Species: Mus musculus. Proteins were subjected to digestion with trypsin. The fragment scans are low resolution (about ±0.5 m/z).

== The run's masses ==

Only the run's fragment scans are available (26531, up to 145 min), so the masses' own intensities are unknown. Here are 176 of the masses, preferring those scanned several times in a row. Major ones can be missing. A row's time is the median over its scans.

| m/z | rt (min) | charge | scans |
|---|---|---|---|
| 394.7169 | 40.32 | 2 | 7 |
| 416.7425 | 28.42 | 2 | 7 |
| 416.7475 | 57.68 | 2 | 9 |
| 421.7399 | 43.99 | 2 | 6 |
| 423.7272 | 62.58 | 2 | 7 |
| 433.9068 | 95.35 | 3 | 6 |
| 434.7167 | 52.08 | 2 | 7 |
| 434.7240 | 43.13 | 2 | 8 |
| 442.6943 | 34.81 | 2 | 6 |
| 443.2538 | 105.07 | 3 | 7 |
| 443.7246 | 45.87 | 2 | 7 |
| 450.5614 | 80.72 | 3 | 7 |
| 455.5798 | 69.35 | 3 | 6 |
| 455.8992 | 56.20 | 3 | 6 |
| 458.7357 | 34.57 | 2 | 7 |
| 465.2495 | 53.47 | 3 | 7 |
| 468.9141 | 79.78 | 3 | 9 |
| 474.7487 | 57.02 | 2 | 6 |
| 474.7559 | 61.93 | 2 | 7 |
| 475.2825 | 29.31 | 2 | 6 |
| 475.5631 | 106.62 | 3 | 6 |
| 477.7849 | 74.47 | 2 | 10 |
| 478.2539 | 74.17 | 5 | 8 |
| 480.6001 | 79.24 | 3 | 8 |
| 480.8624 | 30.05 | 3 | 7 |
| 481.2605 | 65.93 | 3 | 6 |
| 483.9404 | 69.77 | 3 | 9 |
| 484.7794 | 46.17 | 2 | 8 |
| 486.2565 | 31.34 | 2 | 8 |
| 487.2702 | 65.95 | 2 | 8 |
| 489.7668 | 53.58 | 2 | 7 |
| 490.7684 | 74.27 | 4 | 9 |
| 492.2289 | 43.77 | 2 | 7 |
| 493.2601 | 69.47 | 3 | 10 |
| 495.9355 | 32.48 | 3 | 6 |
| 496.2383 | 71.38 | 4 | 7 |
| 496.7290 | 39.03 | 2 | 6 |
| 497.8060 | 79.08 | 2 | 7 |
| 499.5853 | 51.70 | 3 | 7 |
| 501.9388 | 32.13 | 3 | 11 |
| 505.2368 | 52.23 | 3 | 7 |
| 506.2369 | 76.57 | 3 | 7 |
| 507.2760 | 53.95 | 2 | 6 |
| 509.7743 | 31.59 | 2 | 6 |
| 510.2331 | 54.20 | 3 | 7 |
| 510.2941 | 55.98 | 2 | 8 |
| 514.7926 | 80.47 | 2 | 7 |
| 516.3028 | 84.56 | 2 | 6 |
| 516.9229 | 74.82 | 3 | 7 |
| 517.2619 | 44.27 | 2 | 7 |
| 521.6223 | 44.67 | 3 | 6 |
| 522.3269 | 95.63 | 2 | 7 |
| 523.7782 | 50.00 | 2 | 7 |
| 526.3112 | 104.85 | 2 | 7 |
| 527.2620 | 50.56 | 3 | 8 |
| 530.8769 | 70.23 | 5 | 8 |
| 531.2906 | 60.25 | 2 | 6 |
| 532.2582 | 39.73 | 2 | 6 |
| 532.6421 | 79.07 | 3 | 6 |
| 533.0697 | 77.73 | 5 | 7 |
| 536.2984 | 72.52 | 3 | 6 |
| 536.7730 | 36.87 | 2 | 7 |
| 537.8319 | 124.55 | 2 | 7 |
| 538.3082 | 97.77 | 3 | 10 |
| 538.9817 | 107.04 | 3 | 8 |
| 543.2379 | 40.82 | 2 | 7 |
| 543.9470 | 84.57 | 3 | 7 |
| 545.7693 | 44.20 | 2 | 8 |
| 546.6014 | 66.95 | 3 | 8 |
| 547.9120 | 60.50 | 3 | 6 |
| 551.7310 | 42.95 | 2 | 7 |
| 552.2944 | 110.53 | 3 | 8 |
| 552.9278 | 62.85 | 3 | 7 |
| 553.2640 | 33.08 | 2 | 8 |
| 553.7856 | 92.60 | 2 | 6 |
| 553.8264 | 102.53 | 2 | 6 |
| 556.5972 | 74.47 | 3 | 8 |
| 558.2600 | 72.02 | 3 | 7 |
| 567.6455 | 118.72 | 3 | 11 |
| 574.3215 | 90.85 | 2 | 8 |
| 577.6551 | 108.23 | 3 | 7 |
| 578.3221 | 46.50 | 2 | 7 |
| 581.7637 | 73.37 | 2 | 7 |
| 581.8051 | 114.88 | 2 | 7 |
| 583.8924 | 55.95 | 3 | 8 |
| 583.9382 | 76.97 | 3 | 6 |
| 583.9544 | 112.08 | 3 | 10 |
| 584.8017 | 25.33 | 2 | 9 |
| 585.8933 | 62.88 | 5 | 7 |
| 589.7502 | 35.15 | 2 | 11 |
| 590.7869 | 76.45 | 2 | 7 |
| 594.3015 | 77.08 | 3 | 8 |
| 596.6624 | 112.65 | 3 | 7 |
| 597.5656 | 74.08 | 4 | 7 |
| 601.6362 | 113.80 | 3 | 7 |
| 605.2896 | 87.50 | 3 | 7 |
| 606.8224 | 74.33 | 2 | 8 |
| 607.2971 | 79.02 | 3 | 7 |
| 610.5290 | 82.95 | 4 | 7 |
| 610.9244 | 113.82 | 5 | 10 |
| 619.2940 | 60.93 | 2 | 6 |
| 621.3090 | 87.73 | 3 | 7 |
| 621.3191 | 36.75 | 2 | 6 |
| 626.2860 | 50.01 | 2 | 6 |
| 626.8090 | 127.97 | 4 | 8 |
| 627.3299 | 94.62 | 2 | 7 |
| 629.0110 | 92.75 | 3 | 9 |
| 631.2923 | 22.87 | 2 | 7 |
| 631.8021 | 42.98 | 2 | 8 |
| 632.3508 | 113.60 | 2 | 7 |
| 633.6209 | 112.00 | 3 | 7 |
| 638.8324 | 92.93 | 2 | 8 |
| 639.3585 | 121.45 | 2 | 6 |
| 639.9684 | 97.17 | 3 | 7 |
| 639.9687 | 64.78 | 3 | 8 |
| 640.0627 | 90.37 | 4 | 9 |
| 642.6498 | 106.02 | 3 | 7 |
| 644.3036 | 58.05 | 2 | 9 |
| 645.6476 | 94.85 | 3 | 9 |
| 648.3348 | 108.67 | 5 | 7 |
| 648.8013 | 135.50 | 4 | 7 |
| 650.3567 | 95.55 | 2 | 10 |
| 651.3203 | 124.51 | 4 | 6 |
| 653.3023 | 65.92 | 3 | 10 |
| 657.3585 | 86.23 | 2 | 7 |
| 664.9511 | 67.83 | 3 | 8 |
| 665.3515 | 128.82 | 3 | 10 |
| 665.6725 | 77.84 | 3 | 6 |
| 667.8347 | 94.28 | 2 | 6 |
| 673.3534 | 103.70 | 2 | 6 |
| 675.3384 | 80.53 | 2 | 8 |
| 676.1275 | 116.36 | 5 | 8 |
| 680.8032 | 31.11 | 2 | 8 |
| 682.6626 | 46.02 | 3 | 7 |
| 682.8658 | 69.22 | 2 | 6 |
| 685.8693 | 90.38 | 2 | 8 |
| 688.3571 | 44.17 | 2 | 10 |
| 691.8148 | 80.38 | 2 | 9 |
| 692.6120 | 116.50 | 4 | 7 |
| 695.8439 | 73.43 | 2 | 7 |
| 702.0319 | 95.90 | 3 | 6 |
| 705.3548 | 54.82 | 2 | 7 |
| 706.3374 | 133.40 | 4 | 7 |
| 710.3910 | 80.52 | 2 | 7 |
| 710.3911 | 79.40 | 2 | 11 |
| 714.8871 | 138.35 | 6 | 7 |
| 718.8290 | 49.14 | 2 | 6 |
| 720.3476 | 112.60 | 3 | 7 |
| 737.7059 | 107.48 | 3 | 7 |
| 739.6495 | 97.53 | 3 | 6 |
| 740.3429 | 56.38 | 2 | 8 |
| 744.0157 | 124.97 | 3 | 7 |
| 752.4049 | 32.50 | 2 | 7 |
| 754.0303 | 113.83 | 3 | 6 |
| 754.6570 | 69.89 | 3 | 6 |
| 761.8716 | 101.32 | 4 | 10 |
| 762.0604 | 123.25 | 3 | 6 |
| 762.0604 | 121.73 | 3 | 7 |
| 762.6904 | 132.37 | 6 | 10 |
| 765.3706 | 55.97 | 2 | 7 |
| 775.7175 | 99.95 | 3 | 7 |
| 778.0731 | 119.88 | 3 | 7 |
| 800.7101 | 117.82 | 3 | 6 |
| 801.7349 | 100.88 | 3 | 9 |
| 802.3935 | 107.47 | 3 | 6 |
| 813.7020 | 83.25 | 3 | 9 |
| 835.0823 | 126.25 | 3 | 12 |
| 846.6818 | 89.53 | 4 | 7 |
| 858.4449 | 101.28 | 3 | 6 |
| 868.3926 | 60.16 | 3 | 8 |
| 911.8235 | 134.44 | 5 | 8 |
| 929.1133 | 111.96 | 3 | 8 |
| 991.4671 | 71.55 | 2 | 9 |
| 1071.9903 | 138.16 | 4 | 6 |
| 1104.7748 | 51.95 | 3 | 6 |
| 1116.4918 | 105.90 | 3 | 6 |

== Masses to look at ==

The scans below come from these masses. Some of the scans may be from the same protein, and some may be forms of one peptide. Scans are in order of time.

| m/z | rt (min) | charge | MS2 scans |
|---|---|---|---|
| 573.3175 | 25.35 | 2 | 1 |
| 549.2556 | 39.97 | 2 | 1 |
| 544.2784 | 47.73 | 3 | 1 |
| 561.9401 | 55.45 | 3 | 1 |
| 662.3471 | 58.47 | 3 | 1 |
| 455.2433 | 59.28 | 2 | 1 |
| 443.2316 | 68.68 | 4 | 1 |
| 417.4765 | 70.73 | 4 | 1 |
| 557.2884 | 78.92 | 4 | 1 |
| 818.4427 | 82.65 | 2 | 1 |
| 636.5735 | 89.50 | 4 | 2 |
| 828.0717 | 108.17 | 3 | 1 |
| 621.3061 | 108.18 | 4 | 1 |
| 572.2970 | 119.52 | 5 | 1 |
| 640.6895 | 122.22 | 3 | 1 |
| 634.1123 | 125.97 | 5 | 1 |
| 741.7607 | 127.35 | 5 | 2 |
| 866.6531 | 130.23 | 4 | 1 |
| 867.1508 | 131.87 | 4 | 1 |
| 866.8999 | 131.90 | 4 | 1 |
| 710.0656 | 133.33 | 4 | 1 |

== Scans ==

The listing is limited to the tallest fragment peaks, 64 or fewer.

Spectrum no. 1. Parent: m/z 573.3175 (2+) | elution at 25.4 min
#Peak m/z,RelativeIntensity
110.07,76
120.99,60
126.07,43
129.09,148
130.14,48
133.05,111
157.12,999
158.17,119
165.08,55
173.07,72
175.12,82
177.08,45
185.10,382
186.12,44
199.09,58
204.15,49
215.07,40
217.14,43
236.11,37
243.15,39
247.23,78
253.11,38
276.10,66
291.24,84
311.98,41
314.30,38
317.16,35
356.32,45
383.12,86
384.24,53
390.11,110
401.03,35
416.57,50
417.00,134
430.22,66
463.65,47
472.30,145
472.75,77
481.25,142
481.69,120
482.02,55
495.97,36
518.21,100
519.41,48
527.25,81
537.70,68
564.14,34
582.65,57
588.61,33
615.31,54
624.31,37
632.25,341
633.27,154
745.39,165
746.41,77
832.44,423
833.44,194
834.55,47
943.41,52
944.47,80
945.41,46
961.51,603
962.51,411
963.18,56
Top hit: AIESINKNTR
Assignment confidence: 0.99
Source protein: Carboxypeptidase B2 (Cpb2, Q9JHH6)
Fragment ions: 157.12 [a2] | 175.12 [y1] | 185.10 [b2] | 276.10 [y2] | 383.12 [b4-18] | 390.11 [y3] | 401.03 [b4] | 417.00 [y7^2+] | 472.30 [y8-18^2+] | 481.25 [y8^2+] | 518.21 [y4] | 615.31 [y5-17] | 632.25 [y5] | 633.27 [y5 isotope] | 745.39 [y6] | 746.41 [y6 isotope] | 832.44 [y7] | 833.44 [y7 isotope] | 944.47 [y8-17] | 945.41 [y8-17 isotope] | 961.51 [y8] | 962.51 [y8 isotope]

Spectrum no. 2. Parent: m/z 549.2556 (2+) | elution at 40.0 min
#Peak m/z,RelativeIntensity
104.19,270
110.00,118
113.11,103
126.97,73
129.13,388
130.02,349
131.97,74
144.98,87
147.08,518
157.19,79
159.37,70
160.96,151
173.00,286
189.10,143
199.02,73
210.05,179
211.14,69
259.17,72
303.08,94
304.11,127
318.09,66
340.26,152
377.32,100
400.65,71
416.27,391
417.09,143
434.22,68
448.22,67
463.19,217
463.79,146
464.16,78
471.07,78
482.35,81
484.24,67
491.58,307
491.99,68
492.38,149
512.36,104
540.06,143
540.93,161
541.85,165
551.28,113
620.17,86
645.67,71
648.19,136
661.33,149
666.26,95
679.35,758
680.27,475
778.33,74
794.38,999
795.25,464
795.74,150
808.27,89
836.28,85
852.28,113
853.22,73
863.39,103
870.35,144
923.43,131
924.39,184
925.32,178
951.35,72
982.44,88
Top hit: N[+0.9840]GMDGYRGVK
Assignment confidence: 0.98
Source protein: Lysozyme C-1 (Lyz1, P17897)
Fragment ions: 129.13 [y1-18] | 144.98 [a2] | 147.08 [y1] | 173.00 [b2] | 303.08 [y3] | 304.11 [b3] | 340.26 [y6^2+] | 463.19 [y8^2+] | 491.58 [y9^2+] | 661.33 [y6-18] | 679.35 [y6] | 778.33 [b7-17] | 794.38 [y7] | 852.28 [b8] | 853.22 [b8 isotope] | 951.35 [b9] | 982.44 [y9]

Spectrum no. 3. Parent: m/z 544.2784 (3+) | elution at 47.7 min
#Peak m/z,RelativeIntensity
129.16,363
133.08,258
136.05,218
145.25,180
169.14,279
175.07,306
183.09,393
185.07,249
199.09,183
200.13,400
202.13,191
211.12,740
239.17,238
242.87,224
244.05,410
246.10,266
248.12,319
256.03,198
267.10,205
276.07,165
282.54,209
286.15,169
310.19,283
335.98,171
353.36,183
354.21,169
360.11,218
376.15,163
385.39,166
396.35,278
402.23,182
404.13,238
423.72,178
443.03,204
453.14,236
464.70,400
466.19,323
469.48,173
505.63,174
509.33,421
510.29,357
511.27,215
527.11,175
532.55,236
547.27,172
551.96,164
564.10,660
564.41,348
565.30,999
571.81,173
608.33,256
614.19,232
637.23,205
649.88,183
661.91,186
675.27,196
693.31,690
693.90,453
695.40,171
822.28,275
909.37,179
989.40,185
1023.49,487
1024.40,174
Top hit: AKVPLVSNEEC[+57.0215]QTR
Assignment confidence: 0.99
Source protein: Coagulation factor XI (F11, Q91Y47)
Fragment ions: 175.07 [y1] | 200.13 [b2] | 276.07 [y2] | 396.35 [b4 or b8-18^2+] | 404.13 [y3] | 509.33 [b5] | 547.27 [y4-17] | 564.10 [y4] | 608.33 [b6] | 614.19 [b11^2+] | 675.27 [y5-18] | 693.31 [y5] | 695.40 [b7] | 822.28 [y6] | 1023.49 [y8] | 1024.40 [y8 isotope]

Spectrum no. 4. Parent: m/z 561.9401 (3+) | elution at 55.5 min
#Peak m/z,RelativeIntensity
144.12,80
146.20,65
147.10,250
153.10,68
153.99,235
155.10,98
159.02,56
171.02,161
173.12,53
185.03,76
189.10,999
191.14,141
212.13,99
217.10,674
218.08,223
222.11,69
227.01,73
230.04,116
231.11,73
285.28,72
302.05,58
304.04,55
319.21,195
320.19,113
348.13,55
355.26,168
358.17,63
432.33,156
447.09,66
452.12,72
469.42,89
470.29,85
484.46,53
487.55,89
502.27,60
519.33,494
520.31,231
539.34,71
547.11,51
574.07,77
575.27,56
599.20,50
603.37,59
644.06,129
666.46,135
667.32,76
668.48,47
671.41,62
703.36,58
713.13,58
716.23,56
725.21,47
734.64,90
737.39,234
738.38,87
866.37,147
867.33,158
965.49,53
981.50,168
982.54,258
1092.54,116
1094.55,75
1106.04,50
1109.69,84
Top hit: unknown

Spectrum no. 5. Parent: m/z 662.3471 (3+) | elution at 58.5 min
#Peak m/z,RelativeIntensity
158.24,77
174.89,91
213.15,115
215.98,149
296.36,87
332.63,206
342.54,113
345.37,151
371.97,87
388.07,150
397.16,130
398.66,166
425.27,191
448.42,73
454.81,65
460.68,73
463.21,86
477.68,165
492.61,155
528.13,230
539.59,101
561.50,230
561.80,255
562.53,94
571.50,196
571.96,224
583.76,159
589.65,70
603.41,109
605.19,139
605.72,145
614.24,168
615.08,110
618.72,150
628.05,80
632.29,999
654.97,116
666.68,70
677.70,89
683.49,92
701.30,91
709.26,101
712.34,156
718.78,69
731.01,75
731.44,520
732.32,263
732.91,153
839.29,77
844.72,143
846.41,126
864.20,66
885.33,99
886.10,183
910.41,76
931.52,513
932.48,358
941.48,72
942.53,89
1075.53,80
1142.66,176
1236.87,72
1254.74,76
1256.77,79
Top hit: SKSKDHEELSLVASEAVR
Assignment confidence: 0.99
Source protein: Carboxypeptidase B2 (Cpb2, Q9JHH6)
Fragment ions: 158.24 [y1-17] | 174.89 [y1] | 215.98 [b2 or b4^2+] | 345.37 [y3] | 561.50 [y5] | 561.80 [y15^3+] | 571.50 [b10^2+ or b16^3+] | 628.05 [b11^2+] | 632.29 [y6] | 677.70 [b12^2+] | 683.49 [b6] | 731.44 [y7] | 732.32 [y7 isotope] | 844.72 [y8] | 885.33 [y16^2+] | 931.52 [y9] | 932.48 [y9 isotope] | 941.48 [b8] | 1254.74 [b11]

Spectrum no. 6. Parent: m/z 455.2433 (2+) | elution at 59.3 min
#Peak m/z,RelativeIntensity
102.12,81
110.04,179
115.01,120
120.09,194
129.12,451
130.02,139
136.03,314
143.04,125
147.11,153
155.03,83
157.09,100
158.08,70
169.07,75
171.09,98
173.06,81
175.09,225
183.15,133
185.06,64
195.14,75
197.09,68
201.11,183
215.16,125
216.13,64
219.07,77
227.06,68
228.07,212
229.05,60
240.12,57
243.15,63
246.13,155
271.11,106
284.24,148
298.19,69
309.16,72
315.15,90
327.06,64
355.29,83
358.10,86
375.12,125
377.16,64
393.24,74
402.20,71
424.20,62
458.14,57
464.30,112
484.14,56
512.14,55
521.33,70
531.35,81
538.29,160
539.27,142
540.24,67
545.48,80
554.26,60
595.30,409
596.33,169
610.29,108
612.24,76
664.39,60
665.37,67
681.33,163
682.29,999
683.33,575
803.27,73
Top hit: GGISGYSLR
Assignment confidence: 0.99
Source protein: Coagulation factor XI (F11, Q91Y47)
Fragment ions: 115.01 [b2] | 136.03 [Imm-Y] | 157.09 [y1-18] | 175.09 [y1] | 228.07 [b3] | 271.11 [y2-17] | 315.15 [b4] | 375.12 [y3] | 521.33 [y4-17] | 538.29 [y4] | 595.30 [y5] | 596.33 [y5 isotope] | 664.39 [y6-18] | 665.37 [y6-17] | 682.29 [y6] | 683.33 [y6 isotope]

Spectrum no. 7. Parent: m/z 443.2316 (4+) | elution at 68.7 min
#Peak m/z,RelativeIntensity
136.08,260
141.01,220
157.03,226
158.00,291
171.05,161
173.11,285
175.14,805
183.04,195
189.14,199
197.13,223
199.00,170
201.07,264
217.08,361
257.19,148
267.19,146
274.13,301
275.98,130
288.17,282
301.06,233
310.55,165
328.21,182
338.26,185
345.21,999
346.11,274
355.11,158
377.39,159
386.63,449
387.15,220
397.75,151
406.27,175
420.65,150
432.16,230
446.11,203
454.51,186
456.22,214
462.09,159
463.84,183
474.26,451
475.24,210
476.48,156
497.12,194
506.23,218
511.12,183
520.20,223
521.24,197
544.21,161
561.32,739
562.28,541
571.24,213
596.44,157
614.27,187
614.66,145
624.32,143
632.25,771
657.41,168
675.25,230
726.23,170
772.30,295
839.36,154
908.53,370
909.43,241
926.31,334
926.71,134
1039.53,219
Against scan 5, the neutral mass is about 215.12 Da lighter. Recurring here: scan 5's y1, y3, y5 and y6. Shifted by that mass, divided by the ion's charge: scan 5's b8 to 726.23 (b6 here), b11 to 1039.53 (b9 here), b11^2+ to 520.20 (b9^2+ here).
Top hit: SKDHEELSLVASEAVR
Assignment confidence: 0.99
Source protein: Carboxypeptidase B2 (Cpb2, Q9JHH6)
Fragment ions: 173.11 [y3^2+] | 175.14 [y1] | 257.19 [y2-17] | 274.13 [y2] | 328.21 [y3-17] | 345.21 [y3] | 456.22 [y4-18] | 463.84 [b8^2+] | 474.26 [y4] | 520.20 [b9^2+] | 561.32 [y5] | 596.44 [b11-18^2+] | 614.27 [y6-18] | 632.25 [y6] | 726.23 [b6] | 839.36 [b7] | 926.31 [b8] | 1039.53 [b9]

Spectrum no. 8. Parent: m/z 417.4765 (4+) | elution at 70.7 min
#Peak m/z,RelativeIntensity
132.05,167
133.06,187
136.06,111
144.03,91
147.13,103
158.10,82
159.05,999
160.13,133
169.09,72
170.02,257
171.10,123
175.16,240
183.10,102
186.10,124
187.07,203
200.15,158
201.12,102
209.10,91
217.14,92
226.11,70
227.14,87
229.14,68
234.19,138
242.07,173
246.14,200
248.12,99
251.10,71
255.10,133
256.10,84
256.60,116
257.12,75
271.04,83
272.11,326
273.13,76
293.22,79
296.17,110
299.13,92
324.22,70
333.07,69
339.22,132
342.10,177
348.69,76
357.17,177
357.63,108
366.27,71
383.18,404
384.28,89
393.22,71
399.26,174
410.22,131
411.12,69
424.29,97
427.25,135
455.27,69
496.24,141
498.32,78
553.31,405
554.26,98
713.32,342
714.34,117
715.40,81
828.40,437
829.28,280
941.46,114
Top hit: IKNAIWIDC[+57.0215]GIHAR
Assignment confidence: 0.99
Source protein: Carboxypeptidase B2 (Cpb2, Q9JHH6)
Fragment ions: 158.10 [y1-17] | 159.05 [Imm-W] | 175.16 [y1] | 229.14 [y2-17] | 242.07 [b2] | 246.14 [y2] | 339.22 [b3-17] | 357.17 [y6^2+] | 366.27 [y3-17] | 383.18 [y3] | 384.28 [y3 isotope] | 399.26 [a4] | 410.22 [b4-17] | 427.25 [b4] | 496.24 [y4] | 553.31 [y5] | 554.26 [y5 isotope] | 713.32 [y6] | 714.34 [y6 isotope] | 828.40 [y7] | 829.28 [y7 isotope] | 941.46 [y8]

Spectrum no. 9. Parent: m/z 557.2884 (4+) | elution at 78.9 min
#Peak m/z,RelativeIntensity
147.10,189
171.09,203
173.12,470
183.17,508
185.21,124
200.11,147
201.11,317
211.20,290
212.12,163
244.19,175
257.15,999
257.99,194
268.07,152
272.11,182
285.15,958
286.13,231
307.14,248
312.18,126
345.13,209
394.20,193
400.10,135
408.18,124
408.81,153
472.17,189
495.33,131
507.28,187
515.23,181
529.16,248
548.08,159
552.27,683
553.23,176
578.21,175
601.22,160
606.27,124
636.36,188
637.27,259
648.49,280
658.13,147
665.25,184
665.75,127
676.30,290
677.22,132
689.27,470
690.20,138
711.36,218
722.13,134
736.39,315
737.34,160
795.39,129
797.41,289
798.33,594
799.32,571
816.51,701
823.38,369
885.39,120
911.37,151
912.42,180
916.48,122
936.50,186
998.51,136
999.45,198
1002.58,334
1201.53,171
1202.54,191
Top hit: HFPLTSTLKGDLNIHSASC[+57.0215]K
Assignment confidence: 0.99
Source protein: Chitinase-like protein 3 (Chil3, O35744)
Fragment ions: 147.10 [y1] | 257.15 [a2] | 285.15 [b2] | 307.14 [y2] | 345.13 [y6^2+] | 394.20 [y3] | 400.10 [b11^3+] | 495.33 [b4] | 515.23 [y9^2+ or y14^3+] | 552.27 [y5] | 553.23 [y5 isotope] | 578.21 [y16^3+ or b5-18] | 601.22 [y11^2+] | 665.75 [y12^2+] | 689.27 [y6] | 690.20 [y6 isotope] | 722.13 [y13^2+] | 916.48 [y8] | 1201.53 [y11]

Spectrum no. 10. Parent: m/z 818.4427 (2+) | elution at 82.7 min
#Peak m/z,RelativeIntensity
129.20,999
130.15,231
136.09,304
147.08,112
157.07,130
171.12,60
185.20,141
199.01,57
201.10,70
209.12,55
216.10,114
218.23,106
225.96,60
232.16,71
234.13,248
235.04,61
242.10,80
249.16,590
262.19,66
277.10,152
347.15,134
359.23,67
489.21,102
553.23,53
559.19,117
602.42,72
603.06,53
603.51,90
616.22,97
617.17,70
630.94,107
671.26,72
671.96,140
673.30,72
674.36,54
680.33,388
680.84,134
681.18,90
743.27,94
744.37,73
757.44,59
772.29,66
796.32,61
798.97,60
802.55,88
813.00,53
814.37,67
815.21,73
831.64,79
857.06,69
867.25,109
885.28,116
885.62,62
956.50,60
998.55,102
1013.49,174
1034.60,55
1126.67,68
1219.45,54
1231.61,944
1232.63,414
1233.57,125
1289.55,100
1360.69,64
Top hit: YIKPTC[+57.0215]AEALAAISK
Assignment confidence: 0.99
Source protein: Carboxypeptidase B2 (Cpb2, Q9JHH6)
Fragment ions: 129.20 [y1-18] | 147.08 [y1] | 216.10 [y2-18] | 234.13 [y2] | 249.16 [a2] | 277.10 [b2] | 347.15 [y3] | 489.21 [y5] | 602.42 [y6] | 616.22 [y12^2+] | 673.30 [y7] | 680.33 [y13^2+] | 802.55 [y8] | 1034.60 [b9] | 1231.61 [y12] | 1232.63 [y12 isotope] | 1289.55 [b12]

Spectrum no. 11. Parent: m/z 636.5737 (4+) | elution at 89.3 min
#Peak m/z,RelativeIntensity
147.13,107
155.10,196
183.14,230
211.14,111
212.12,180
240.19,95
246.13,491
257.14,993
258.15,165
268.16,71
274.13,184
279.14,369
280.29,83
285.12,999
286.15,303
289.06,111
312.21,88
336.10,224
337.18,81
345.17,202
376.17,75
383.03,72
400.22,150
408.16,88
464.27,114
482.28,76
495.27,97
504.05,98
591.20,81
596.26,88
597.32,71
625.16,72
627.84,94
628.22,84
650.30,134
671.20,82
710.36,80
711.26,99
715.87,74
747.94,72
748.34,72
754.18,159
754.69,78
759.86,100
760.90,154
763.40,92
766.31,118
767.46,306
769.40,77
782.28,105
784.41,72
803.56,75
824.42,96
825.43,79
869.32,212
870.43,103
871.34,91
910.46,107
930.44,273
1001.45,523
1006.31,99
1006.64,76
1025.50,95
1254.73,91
Compared with scan 9, the neutral mass is about 317.14 Da heavier. The peaks in common include scan 9's b2, b4 and b11^3+. Moved by the same mass, divided by the ion's charge: scan 9's y1 to 464.27 (y4 here), y3 to 711.26 (y6 here), y5 to 869.32 (y8 here), y6 to 1006.31 (y9 here), y11^2+ to 759.86 (y14^2+ here).
Top hit: HFPLTSTLKGDLNIHSASC[+57.0215]KGPY
Assignment confidence: 0.99
Source protein: Chitinase-like protein 3 (Chil3, O35744)
Fragment ions: 257.14 [a2] | 279.14 [y2] | 285.12 [b2] | 336.10 [y3] | 400.22 [b11^3+] | 464.27 [y4] | 495.27 [b4] | 596.26 [b5] | 650.30 [y18^3+] | 711.26 [y6] | 759.86 [y14^2+] | 760.90 [b14-17^2+ or b14-18^2+] | 766.31 [b7-18] | 769.40 [b14^2+] | 782.28 [y7] | 784.41 [b7] | 869.32 [y8] | 870.43 [y8 isotope] | 1006.31 [y9] | 1025.50 [b9 or y19^2+]

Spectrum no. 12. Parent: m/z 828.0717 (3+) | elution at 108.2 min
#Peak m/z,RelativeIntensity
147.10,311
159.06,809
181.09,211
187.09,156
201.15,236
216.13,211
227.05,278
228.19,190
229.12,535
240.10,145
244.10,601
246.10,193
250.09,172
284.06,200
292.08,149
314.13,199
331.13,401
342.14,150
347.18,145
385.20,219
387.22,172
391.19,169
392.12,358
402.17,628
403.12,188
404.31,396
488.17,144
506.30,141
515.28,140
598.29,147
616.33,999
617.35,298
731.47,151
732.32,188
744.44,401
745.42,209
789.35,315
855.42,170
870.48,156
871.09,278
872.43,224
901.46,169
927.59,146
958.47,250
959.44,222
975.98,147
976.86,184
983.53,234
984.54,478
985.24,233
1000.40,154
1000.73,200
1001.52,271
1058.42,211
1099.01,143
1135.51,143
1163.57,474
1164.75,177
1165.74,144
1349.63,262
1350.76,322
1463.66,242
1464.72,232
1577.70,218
Top hit: ASQDINNYLNWYQQKPDGTVK
Assignment confidence: 0.99
Source protein: Ig kappa chain V-V region HP 124E1 (P01647)
Fragment ions: 147.10 [y1] | 229.12 [y2-17] | 246.10 [y2] | 347.18 [y3] | 385.20 [b4-17] | 387.22 [y4-17] | 402.17 [b4] | 403.12 [b4 isotope] | 404.31 [y4] | 515.28 [b5] | 598.29 [y6-18] | 616.33 [y6] | 617.35 [y6 isotope] | 732.32 [y12^2+] | 744.44 [y7] | 745.42 [y7 isotope] | 789.35 [y13^2+] | 855.42 [y8-17] | 870.48 [y14^2+] | 872.43 [y8] | 927.59 [y15^2+] | 983.53 [y9-17] | 984.54 [y16^2+] | 1000.40 [y9] | 1001.52 [b9-18] | 1099.01 [y18^2+] | 1163.57 [y10] | 1164.75 [y10 isotope] | 1349.63 [y11] | 1463.66 [y12] | 1464.72 [y12 isotope]

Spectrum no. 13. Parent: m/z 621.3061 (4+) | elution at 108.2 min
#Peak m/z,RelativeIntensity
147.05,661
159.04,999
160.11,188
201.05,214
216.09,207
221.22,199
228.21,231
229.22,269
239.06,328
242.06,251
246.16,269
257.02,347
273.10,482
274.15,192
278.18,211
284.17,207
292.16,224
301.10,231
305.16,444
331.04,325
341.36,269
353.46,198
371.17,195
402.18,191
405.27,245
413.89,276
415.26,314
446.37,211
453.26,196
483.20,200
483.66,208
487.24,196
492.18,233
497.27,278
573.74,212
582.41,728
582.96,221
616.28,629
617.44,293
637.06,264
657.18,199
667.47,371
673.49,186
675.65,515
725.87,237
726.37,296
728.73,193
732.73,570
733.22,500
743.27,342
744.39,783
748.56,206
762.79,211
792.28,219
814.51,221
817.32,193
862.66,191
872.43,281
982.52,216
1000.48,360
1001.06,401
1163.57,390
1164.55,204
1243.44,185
The same neutral mass as scan 12, in a different charge state and at about the same time. The peaks in common include scan 12's b4, y1, y2, y6, y7, y8, y9 and y10.
Top hit: ASQDINNYLNWYQQKPDGTVK
Assignment confidence: 0.99
Source protein: Ig kappa chain V-V region HP 124E1 (P01647)
Fragment ions: 147.05 [y1] | 228.21 [y2-18] | 246.16 [y2] | 402.18 [b4] | 487.24 [a5] | 497.27 [b5-18] | 582.41 [y10^2+] | 616.28 [y6] | 617.44 [y6 isotope] | 675.65 [y11^2+] | 726.37 [y7-18] | 743.27 [b7] | 744.39 [y7] | 872.43 [y8] | 982.52 [b16^2+ or y9-18] | 1000.48 [y9] | 1163.57 [y10] | 1164.55 [y10 isotope]

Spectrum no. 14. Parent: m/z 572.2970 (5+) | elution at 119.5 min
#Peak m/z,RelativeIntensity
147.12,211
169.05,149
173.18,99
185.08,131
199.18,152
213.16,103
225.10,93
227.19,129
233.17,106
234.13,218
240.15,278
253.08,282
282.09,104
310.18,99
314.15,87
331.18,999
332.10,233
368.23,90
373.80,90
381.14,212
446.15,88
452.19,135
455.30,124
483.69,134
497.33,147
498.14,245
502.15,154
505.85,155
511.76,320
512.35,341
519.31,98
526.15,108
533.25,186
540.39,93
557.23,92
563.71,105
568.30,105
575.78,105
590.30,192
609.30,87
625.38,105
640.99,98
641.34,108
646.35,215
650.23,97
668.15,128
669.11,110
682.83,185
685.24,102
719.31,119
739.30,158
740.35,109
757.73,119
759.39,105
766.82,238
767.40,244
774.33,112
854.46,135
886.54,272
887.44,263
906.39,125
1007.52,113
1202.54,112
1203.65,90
Top hit: DHGAASEKLIVGFPAYGHTFILSDPSK
Assignment confidence: 0.99
Source protein: Chitinase-like protein 3 (Chil3, O35744) (or a close relative)
Fragment ions: 147.12 [y1] | 225.10 [a2] | 234.13 [y2] | 253.08 [b2] | 282.09 [a3] | 310.18 [b3] | 314.15 [y3-17] | 331.18 [y3] | 381.14 [b4] | 446.15 [y4] | 452.19 [b5] | 455.30 [b9^2+] | 511.76 [b10^2+ or y14^3+] | 533.25 [y5] | 646.35 [y6] | 650.23 [b7-18] | 682.83 [y12^2+] | 759.39 [y7] | 766.82 [y14^2+] | 906.39 [y8] | 1007.52 [y9]

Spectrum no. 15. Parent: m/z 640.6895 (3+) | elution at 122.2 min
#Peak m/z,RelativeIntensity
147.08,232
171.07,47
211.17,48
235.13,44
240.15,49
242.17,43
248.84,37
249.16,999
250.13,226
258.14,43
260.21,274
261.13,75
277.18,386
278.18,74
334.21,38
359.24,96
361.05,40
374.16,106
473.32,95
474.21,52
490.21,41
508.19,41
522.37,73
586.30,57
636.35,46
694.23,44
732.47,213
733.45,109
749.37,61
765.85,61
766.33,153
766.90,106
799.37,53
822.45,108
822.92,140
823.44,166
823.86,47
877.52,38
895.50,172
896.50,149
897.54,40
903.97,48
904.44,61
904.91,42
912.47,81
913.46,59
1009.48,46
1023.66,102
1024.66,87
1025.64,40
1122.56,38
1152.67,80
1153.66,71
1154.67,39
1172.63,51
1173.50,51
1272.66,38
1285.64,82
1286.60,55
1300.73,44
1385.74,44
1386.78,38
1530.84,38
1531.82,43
Top hit: IYIGSSFEKYPLYVLK
Assignment confidence: 0.99
Source protein: Carboxypeptidase B2 (Cpb2, Q9JHH6)
Fragment ions: 147.08 [y1] | 242.17 [y2-18] | 249.16 [a2] | 260.21 [y2] | 277.18 [b2] | 359.24 [y3] | 522.37 [y4] | 732.47 [y6] | 733.45 [y6 isotope] | 766.33 [y13^2+] | 822.92 [y14^2+] | 877.52 [y7-18] | 895.50 [y7] | 904.44 [y15^2+] | 1023.66 [y8] | 1152.67 [y9] | 1153.66 [y9 isotope] | 1285.64 [b11] | 1286.60 [b11 isotope] | 1530.84 [y13] | 1531.82 [y13 isotope]

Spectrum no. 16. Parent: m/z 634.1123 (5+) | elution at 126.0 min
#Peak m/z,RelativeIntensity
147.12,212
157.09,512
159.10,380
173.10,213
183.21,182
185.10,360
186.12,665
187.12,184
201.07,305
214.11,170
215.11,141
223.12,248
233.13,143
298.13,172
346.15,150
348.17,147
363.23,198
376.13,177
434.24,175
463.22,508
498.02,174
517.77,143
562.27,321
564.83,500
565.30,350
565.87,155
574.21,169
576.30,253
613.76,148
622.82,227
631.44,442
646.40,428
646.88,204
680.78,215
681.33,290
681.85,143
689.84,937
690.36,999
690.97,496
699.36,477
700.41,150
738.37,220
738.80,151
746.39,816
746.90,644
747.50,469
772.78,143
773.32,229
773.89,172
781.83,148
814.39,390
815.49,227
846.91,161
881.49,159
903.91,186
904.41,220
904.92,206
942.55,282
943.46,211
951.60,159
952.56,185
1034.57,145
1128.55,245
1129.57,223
Top hit: SPYDIGKSADLNVDSIISYWKDHGAASEK
Assignment confidence: 0.99
Source protein: Chitinase-like protein 3 (Chil3, O35744)
Fragment ions: 147.12 [y1] | 157.09 [a2] | 159.10 [Imm-W] | 185.10 [b2] | 346.15 [y3-17] | 348.17 [b3] | 363.23 [y3] | 434.24 [y4] | 463.22 [b4] | 517.77 [b10^2+] | 562.27 [y6] | 564.83 [y15^3+ or y10^2+] | 574.21 [b11^2+] | 576.30 [b5] | 631.44 [b12^2+] | 646.40 [y11^2+] | 681.33 [y7-18 or b13^2+] | 689.84 [y12^2+] | 699.36 [y7] | 700.41 [y7 isotope] | 738.37 [b14^2+] | 746.39 [y13^2+] | 781.83 [b15^2+] | 814.39 [y8] | 815.49 [y8 isotope] | 846.91 [y15^2+] | 904.41 [y16^2+] | 942.55 [y9] | 943.46 [y9 isotope] | 1034.57 [b10] | 1128.55 [y10]

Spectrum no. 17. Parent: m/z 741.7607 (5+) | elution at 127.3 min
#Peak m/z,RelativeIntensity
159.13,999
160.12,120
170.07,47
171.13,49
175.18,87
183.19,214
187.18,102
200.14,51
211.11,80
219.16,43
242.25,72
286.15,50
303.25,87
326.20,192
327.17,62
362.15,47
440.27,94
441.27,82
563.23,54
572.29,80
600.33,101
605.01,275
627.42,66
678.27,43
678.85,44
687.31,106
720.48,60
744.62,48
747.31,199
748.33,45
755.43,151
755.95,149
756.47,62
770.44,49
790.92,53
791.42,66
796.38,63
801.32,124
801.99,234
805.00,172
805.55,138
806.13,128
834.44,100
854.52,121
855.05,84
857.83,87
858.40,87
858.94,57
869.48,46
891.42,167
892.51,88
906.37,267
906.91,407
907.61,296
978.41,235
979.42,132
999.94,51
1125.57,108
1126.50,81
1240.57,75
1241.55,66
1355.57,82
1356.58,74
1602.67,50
Top hit: LKAQWLKDNNLGGAVVWPLDMDDFSGSFC[+57.0215]HQR
Assignment confidence: 0.99
Source protein: Chitinase-like protein 3 (Chil3, O35744)
Fragment ions: 159.13 [Imm-W] | 175.18 [y1] | 242.25 [b2] | 286.15 [y2-17] | 303.25 [y2] | 440.27 [y3] | 563.23 [y9^2+] | 600.33 [y4] | 627.42 [b5] | 678.27 [y11^2+] | 747.31 [y5] | 748.33 [y5 isotope] | 755.43 [b14^2+] | 801.32 [y13^2+] | 805.00 [b15^2+] | 834.44 [y6] | 854.52 [b16^2+] | 857.83 [y14^2+] | 891.42 [y7] | 892.51 [y7 isotope] | 906.37 [y15^2+] | 978.41 [y8] | 979.42 [y8 isotope] | 1125.57 [y9] | 1126.50 [y9 isotope] | 1240.57 [y10] | 1241.55 [y10 isotope] | 1355.57 [y11] | 1356.58 [y11 isotope]

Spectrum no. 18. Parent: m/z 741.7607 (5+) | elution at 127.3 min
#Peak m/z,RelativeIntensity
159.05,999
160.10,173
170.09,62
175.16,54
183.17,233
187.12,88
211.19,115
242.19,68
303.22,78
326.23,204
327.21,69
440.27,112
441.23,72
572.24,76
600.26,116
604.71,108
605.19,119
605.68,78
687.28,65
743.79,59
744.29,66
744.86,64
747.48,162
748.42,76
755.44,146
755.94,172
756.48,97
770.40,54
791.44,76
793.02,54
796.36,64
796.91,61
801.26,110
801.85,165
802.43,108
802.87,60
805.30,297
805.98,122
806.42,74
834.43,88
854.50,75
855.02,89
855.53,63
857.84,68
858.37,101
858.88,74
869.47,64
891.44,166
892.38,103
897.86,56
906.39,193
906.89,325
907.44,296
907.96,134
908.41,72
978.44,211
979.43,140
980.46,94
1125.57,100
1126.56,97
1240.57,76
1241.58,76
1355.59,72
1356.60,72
The same precursor as scan 17 and at about the same time. Recurring here: scan 17's y7, y8, y9, y10, y11, y13^2+, y14^2+ and y15^2+.
Top hit: LKAQWLKDNNLGGAVVWPLDMDDFSGSFC[+57.0215]HQR
Assignment confidence: 0.99
Source protein: Chitinase-like protein 3 (Chil3, O35744)
Fragment ions: 159.05 [Imm-W] | 175.16 [y1] | 242.19 [b2] | 303.22 [y2] | 440.27 [y3] | 600.26 [y4] | 743.79 [y12^2+] | 747.48 [y5] | 748.42 [y5 isotope] | 755.44 [b14^2+] | 801.26 [y13^2+] | 805.30 [b15^2+] | 834.43 [y6] | 854.50 [b16^2+] | 857.84 [y14^2+] | 891.44 [y7] | 892.38 [y7 isotope] | 906.39 [y15^2+] | 978.44 [y8] | 979.43 [y8 isotope] | 1125.57 [y9] | 1240.57 [y10] | 1355.59 [y11] | 1356.60 [y11 isotope]

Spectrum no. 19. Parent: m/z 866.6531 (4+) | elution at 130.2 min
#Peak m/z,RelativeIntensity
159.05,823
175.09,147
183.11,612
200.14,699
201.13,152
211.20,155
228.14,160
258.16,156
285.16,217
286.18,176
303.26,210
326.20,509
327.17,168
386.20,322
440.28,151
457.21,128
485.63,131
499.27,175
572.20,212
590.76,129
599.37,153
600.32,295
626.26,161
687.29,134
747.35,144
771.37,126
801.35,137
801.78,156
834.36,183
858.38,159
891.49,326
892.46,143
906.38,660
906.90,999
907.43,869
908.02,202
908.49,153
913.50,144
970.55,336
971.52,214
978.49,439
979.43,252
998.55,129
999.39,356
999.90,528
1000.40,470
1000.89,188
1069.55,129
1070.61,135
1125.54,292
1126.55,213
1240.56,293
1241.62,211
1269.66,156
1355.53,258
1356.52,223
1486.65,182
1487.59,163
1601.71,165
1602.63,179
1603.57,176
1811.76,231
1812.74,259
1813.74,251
Against scan 17, this peptide measures about 241.18 Da lighter. The peaks in common include scan 17's y6, y7, y8, y9, y10, y11, y13^2+ and y15^2+. Moved by the same mass: scan 17's b5 to 386.20 (b3 here).
Top hit: AQWLKDNNLGGAVVWPLDMDDFSGSFC[+57.0215]HQR
Assignment confidence: 0.99
Source protein: Chitinase-like protein 3 (Chil3, O35744)
Fragment ions: 159.05 [Imm-W] | 175.09 [y1] | 183.11 [b2-17] | 200.14 [b2] | 285.16 [y2-18] | 303.26 [y2] | 386.20 [b3] | 440.28 [y3] | 499.27 [b4] | 599.37 [b11^2+ or a5] | 600.32 [y4] | 747.35 [y5] | 801.35 [y13^2+] | 834.36 [y6] | 891.49 [y7] | 892.46 [y7 isotope] | 906.38 [y15^2+] | 970.55 [b8] | 971.52 [b8 isotope] | 978.49 [y8] | 979.43 [y8 isotope] | 999.90 [y16^2+] | 1125.54 [y9] | 1126.55 [y9 isotope] | 1240.56 [y10] | 1241.62 [y10 isotope] | 1355.53 [y11] | 1356.52 [y11 isotope] | 1486.65 [y12] | 1487.59 [y12 isotope] | 1601.71 [y13] | 1602.63 [y13 isotope] | 1811.76 [y15] | 1812.74 [y15 isotope]

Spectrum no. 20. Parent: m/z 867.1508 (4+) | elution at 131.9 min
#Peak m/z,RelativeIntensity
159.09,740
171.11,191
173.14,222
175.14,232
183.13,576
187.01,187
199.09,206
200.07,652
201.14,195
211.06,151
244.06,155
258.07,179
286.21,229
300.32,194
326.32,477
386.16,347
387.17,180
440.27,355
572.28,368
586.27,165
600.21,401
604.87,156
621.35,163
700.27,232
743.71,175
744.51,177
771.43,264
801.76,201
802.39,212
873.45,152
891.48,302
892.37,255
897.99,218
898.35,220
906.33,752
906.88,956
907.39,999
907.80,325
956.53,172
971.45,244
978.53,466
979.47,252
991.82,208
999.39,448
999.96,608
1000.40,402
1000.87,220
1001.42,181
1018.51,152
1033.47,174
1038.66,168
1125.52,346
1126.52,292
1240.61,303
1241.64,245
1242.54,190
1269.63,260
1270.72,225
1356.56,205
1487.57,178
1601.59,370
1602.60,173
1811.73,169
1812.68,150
Top hit: AQWLKDNN[+0.9840]LGGAVVWPLDMDDFSGSFC[+57.0215]HQR via the M+1 peak
Assignment confidence: 0.45
Alternatives: AQWLKDN[+0.9840]NLGGAVVWPLDMDDFSGSFC[+57.0215]HQR via the M+1 peak - 0.40
Source protein: Chitinase-like protein 3 (Chil3, O35744)
Fragment ions for the leading candidate: 159.09 [Imm-W] | 175.14 [y1] | 183.13 [b2-17] | 200.07 [b2] | 286.21 [y2-17] | 386.16 [b3] | 440.27 [y3] | 600.21 [y4] | 604.87 [y15^3+] | 873.45 [y7-18] | 891.48 [y7] | 906.33 [y15^2+] | 971.45 [b8] | 978.53 [y8] | 979.47 [y8 isotope] | 999.39 [y16^2+] | 1125.52 [y9] | 1126.52 [y9 isotope] | 1240.61 [y10] | 1241.64 [y10 isotope] | 1269.63 [b12] | 1270.72 [b12 isotope] | 1601.59 [y13] | 1602.60 [y13 isotope] | 1811.73 [y15] | 1812.68 [y15 isotope]

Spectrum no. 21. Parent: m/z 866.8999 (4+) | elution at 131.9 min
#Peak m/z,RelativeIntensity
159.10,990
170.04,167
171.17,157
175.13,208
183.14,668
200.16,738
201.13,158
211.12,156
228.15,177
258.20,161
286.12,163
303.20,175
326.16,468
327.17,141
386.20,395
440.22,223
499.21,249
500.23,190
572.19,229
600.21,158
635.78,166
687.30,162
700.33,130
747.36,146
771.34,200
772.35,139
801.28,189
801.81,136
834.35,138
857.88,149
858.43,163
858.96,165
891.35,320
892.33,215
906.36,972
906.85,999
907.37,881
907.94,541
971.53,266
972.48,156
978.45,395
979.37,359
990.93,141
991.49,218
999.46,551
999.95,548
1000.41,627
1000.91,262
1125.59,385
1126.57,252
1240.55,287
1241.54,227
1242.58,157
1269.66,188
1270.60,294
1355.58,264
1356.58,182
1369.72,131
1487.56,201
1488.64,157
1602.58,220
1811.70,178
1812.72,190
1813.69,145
Against scan 19, the neutral mass is about 0.99 Da heavier. The peaks in common include that scan's y8, y9, y10, y11, y13^2+, y15, y15^2+ and y16^2+.
Top hit: AQWLKDNN[+0.9840]LGGAVVWPLDMDDFSGSFC[+57.0215]HQR
Assignment confidence: 0.75
Alternatives: AQWLKDN[+0.9840]NLGGAVVWPLDMDDFSGSFC[+57.0215]HQR - 0.20
Source protein: Chitinase-like protein 3 (Chil3, O35744)
Fragment ions for the leading candidate: 159.10 [Imm-W] | 175.13 [y1] | 183.14 [b2-17] | 200.16 [b2] | 286.12 [y2-17] | 303.20 [y2] | 386.20 [b3] | 440.22 [y3] | 499.21 [b4] | 600.21 [y4] | 747.36 [y5] | 801.28 [y13^2+] | 834.35 [y6] | 857.88 [y14^2+] | 891.35 [y7] | 892.33 [y7 isotope] | 906.85 [y15^2+] | 971.53 [b8] | 972.48 [b8 isotope] | 978.45 [y8] | 999.46 [y16^2+] | 1125.59 [y9] | 1126.57 [y9 isotope] | 1240.55 [y10] | 1241.54 [y10 isotope] | 1269.66 [b12] | 1355.58 [y11] | 1356.58 [y11 isotope] | 1811.70 [y15] | 1812.72 [y15 isotope]

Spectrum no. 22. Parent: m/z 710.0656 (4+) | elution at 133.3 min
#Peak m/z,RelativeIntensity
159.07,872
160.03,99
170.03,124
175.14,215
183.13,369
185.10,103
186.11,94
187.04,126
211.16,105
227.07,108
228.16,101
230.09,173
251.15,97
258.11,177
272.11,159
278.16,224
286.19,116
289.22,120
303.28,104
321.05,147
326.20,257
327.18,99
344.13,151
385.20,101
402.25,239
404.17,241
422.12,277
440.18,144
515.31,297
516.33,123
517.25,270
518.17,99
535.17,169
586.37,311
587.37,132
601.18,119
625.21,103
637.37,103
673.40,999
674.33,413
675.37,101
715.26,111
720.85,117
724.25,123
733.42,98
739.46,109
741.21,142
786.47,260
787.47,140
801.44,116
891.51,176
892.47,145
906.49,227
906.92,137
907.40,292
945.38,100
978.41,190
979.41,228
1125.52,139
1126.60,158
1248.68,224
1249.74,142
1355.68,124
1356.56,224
Relative to scan 19, this peptide measures about 626.35 Da lighter. Recurring here: that scan's y2, y3, y7, y8, y9, y11, y13^2+ and y15^2+. Moved by the same mass: scan 19's b8 to 344.13 (b3 here).
Top hit: DNNLGGAVVWPLDMDDFSGSFC[+57.0215]HQR
Assignment confidence: 0.99
Source protein: Chitinase-like protein 3 (Chil3, O35744)
Fragment ions: 159.07 [Imm-W] | 175.14 [y1] | 230.09 [b2] | 286.19 [y2-17 or b6^2+] | 303.28 [y2] | 326.20 [b3-18] | 344.13 [b3] | 440.18 [y3] | 625.21 [b7-17] | 724.25 [b8-17] | 801.44 [y13^2+] | 891.51 [y7] | 906.49 [y15^2+] | 978.41 [y8] | 1125.52 [y9] | 1355.68 [y11]

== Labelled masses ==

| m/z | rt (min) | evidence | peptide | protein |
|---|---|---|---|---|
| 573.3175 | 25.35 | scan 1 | AIESINKNTR | Cpb2 |
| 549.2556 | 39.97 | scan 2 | N[+0.9840]GMDGYRGVK | Lyz1 |
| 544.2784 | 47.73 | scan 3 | AKVPLVSNEEC[+57.0215]QTR | F11 |
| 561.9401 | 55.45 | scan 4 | unknown | - |
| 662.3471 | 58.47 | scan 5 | SKSKDHEELSLVASEAVR | Cpb2 |
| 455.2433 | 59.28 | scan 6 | GGISGYSLR | F11 |
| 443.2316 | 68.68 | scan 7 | SKDHEELSLVASEAVR | Cpb2 |
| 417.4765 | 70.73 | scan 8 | IKNAIWIDC[+57.0215]GIHAR | Cpb2 |
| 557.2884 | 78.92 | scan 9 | HFPLTSTLKGDLNIHSASC[+57.0215]K | Chil3 |
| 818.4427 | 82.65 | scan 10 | YIKPTC[+57.0215]AEALAAISK | Cpb2 |
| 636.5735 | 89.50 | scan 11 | HFPLTSTLKGDLNIHSASC[+57.0215]KGPY | Chil3 |
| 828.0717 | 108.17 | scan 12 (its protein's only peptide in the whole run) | ASQDINNYLNWYQQKPDGTVK | Ig kappa chain V-V region HP 124E1 (P01647) (rests on one peptide) |
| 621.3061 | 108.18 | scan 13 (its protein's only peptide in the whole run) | ASQDINNYLNWYQQKPDGTVK | Ig kappa chain V-V region HP 124E1 (P01647) (rests on one peptide) |
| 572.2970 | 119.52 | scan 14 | DHGAASEKLIVGFPAYGHTFILSDPSK | Chil3 (or a close relative) |
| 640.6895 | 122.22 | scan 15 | IYIGSSFEKYPLYVLK | Cpb2 |
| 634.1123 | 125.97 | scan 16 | SPYDIGKSADLNVDSIISYWKDHGAASEK | Chil3 |
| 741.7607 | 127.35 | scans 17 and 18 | LKAQWLKDNNLGGAVVWPLDMDDFSGSFC[+57.0215]HQR | Chil3 |
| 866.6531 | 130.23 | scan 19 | AQWLKDNNLGGAVVWPLDMDDFSGSFC[+57.0215]HQR | Chil3 |
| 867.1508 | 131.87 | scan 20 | AQWLKDNN[+0.9840]LGGAVVWPLDMDDFSGSFC[+57.0215]HQR via the M+1 peak (uncertain) | Chil3 |
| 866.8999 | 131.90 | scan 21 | AQWLKDNN[+0.9840]LGGAVVWPLDMDDFSGSFC[+57.0215]HQR (site uncertain) | Chil3 |
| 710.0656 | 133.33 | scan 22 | DNNLGGAVVWPLDMDDFSGSFC[+57.0215]HQR | Chil3 |

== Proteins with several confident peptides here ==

- Scans 1, 5, 7, 8, 10 and 15: 6 peptides of Carboxypeptidase B2 (Cpb2, Q9JHH6). These scans cover residues 146-161, 169-182, 324-351 and 399-413 of its 422 residues.
- Scans 3 and 6: 2 peptides of Coagulation factor XI (F11, Q91Y47). These scans cover residues 366-374 and 534-547 of its 624 residues.
- Scans 9, 11, 14, 16, 17, 18, 19, 20, 21 and 22: 7 peptides of Chitinase-like protein 3 (Chil3, O35744). These scans cover residues 231-278 and 344-398 of its 398 residues. 1 of the peptides could also come from a close relative.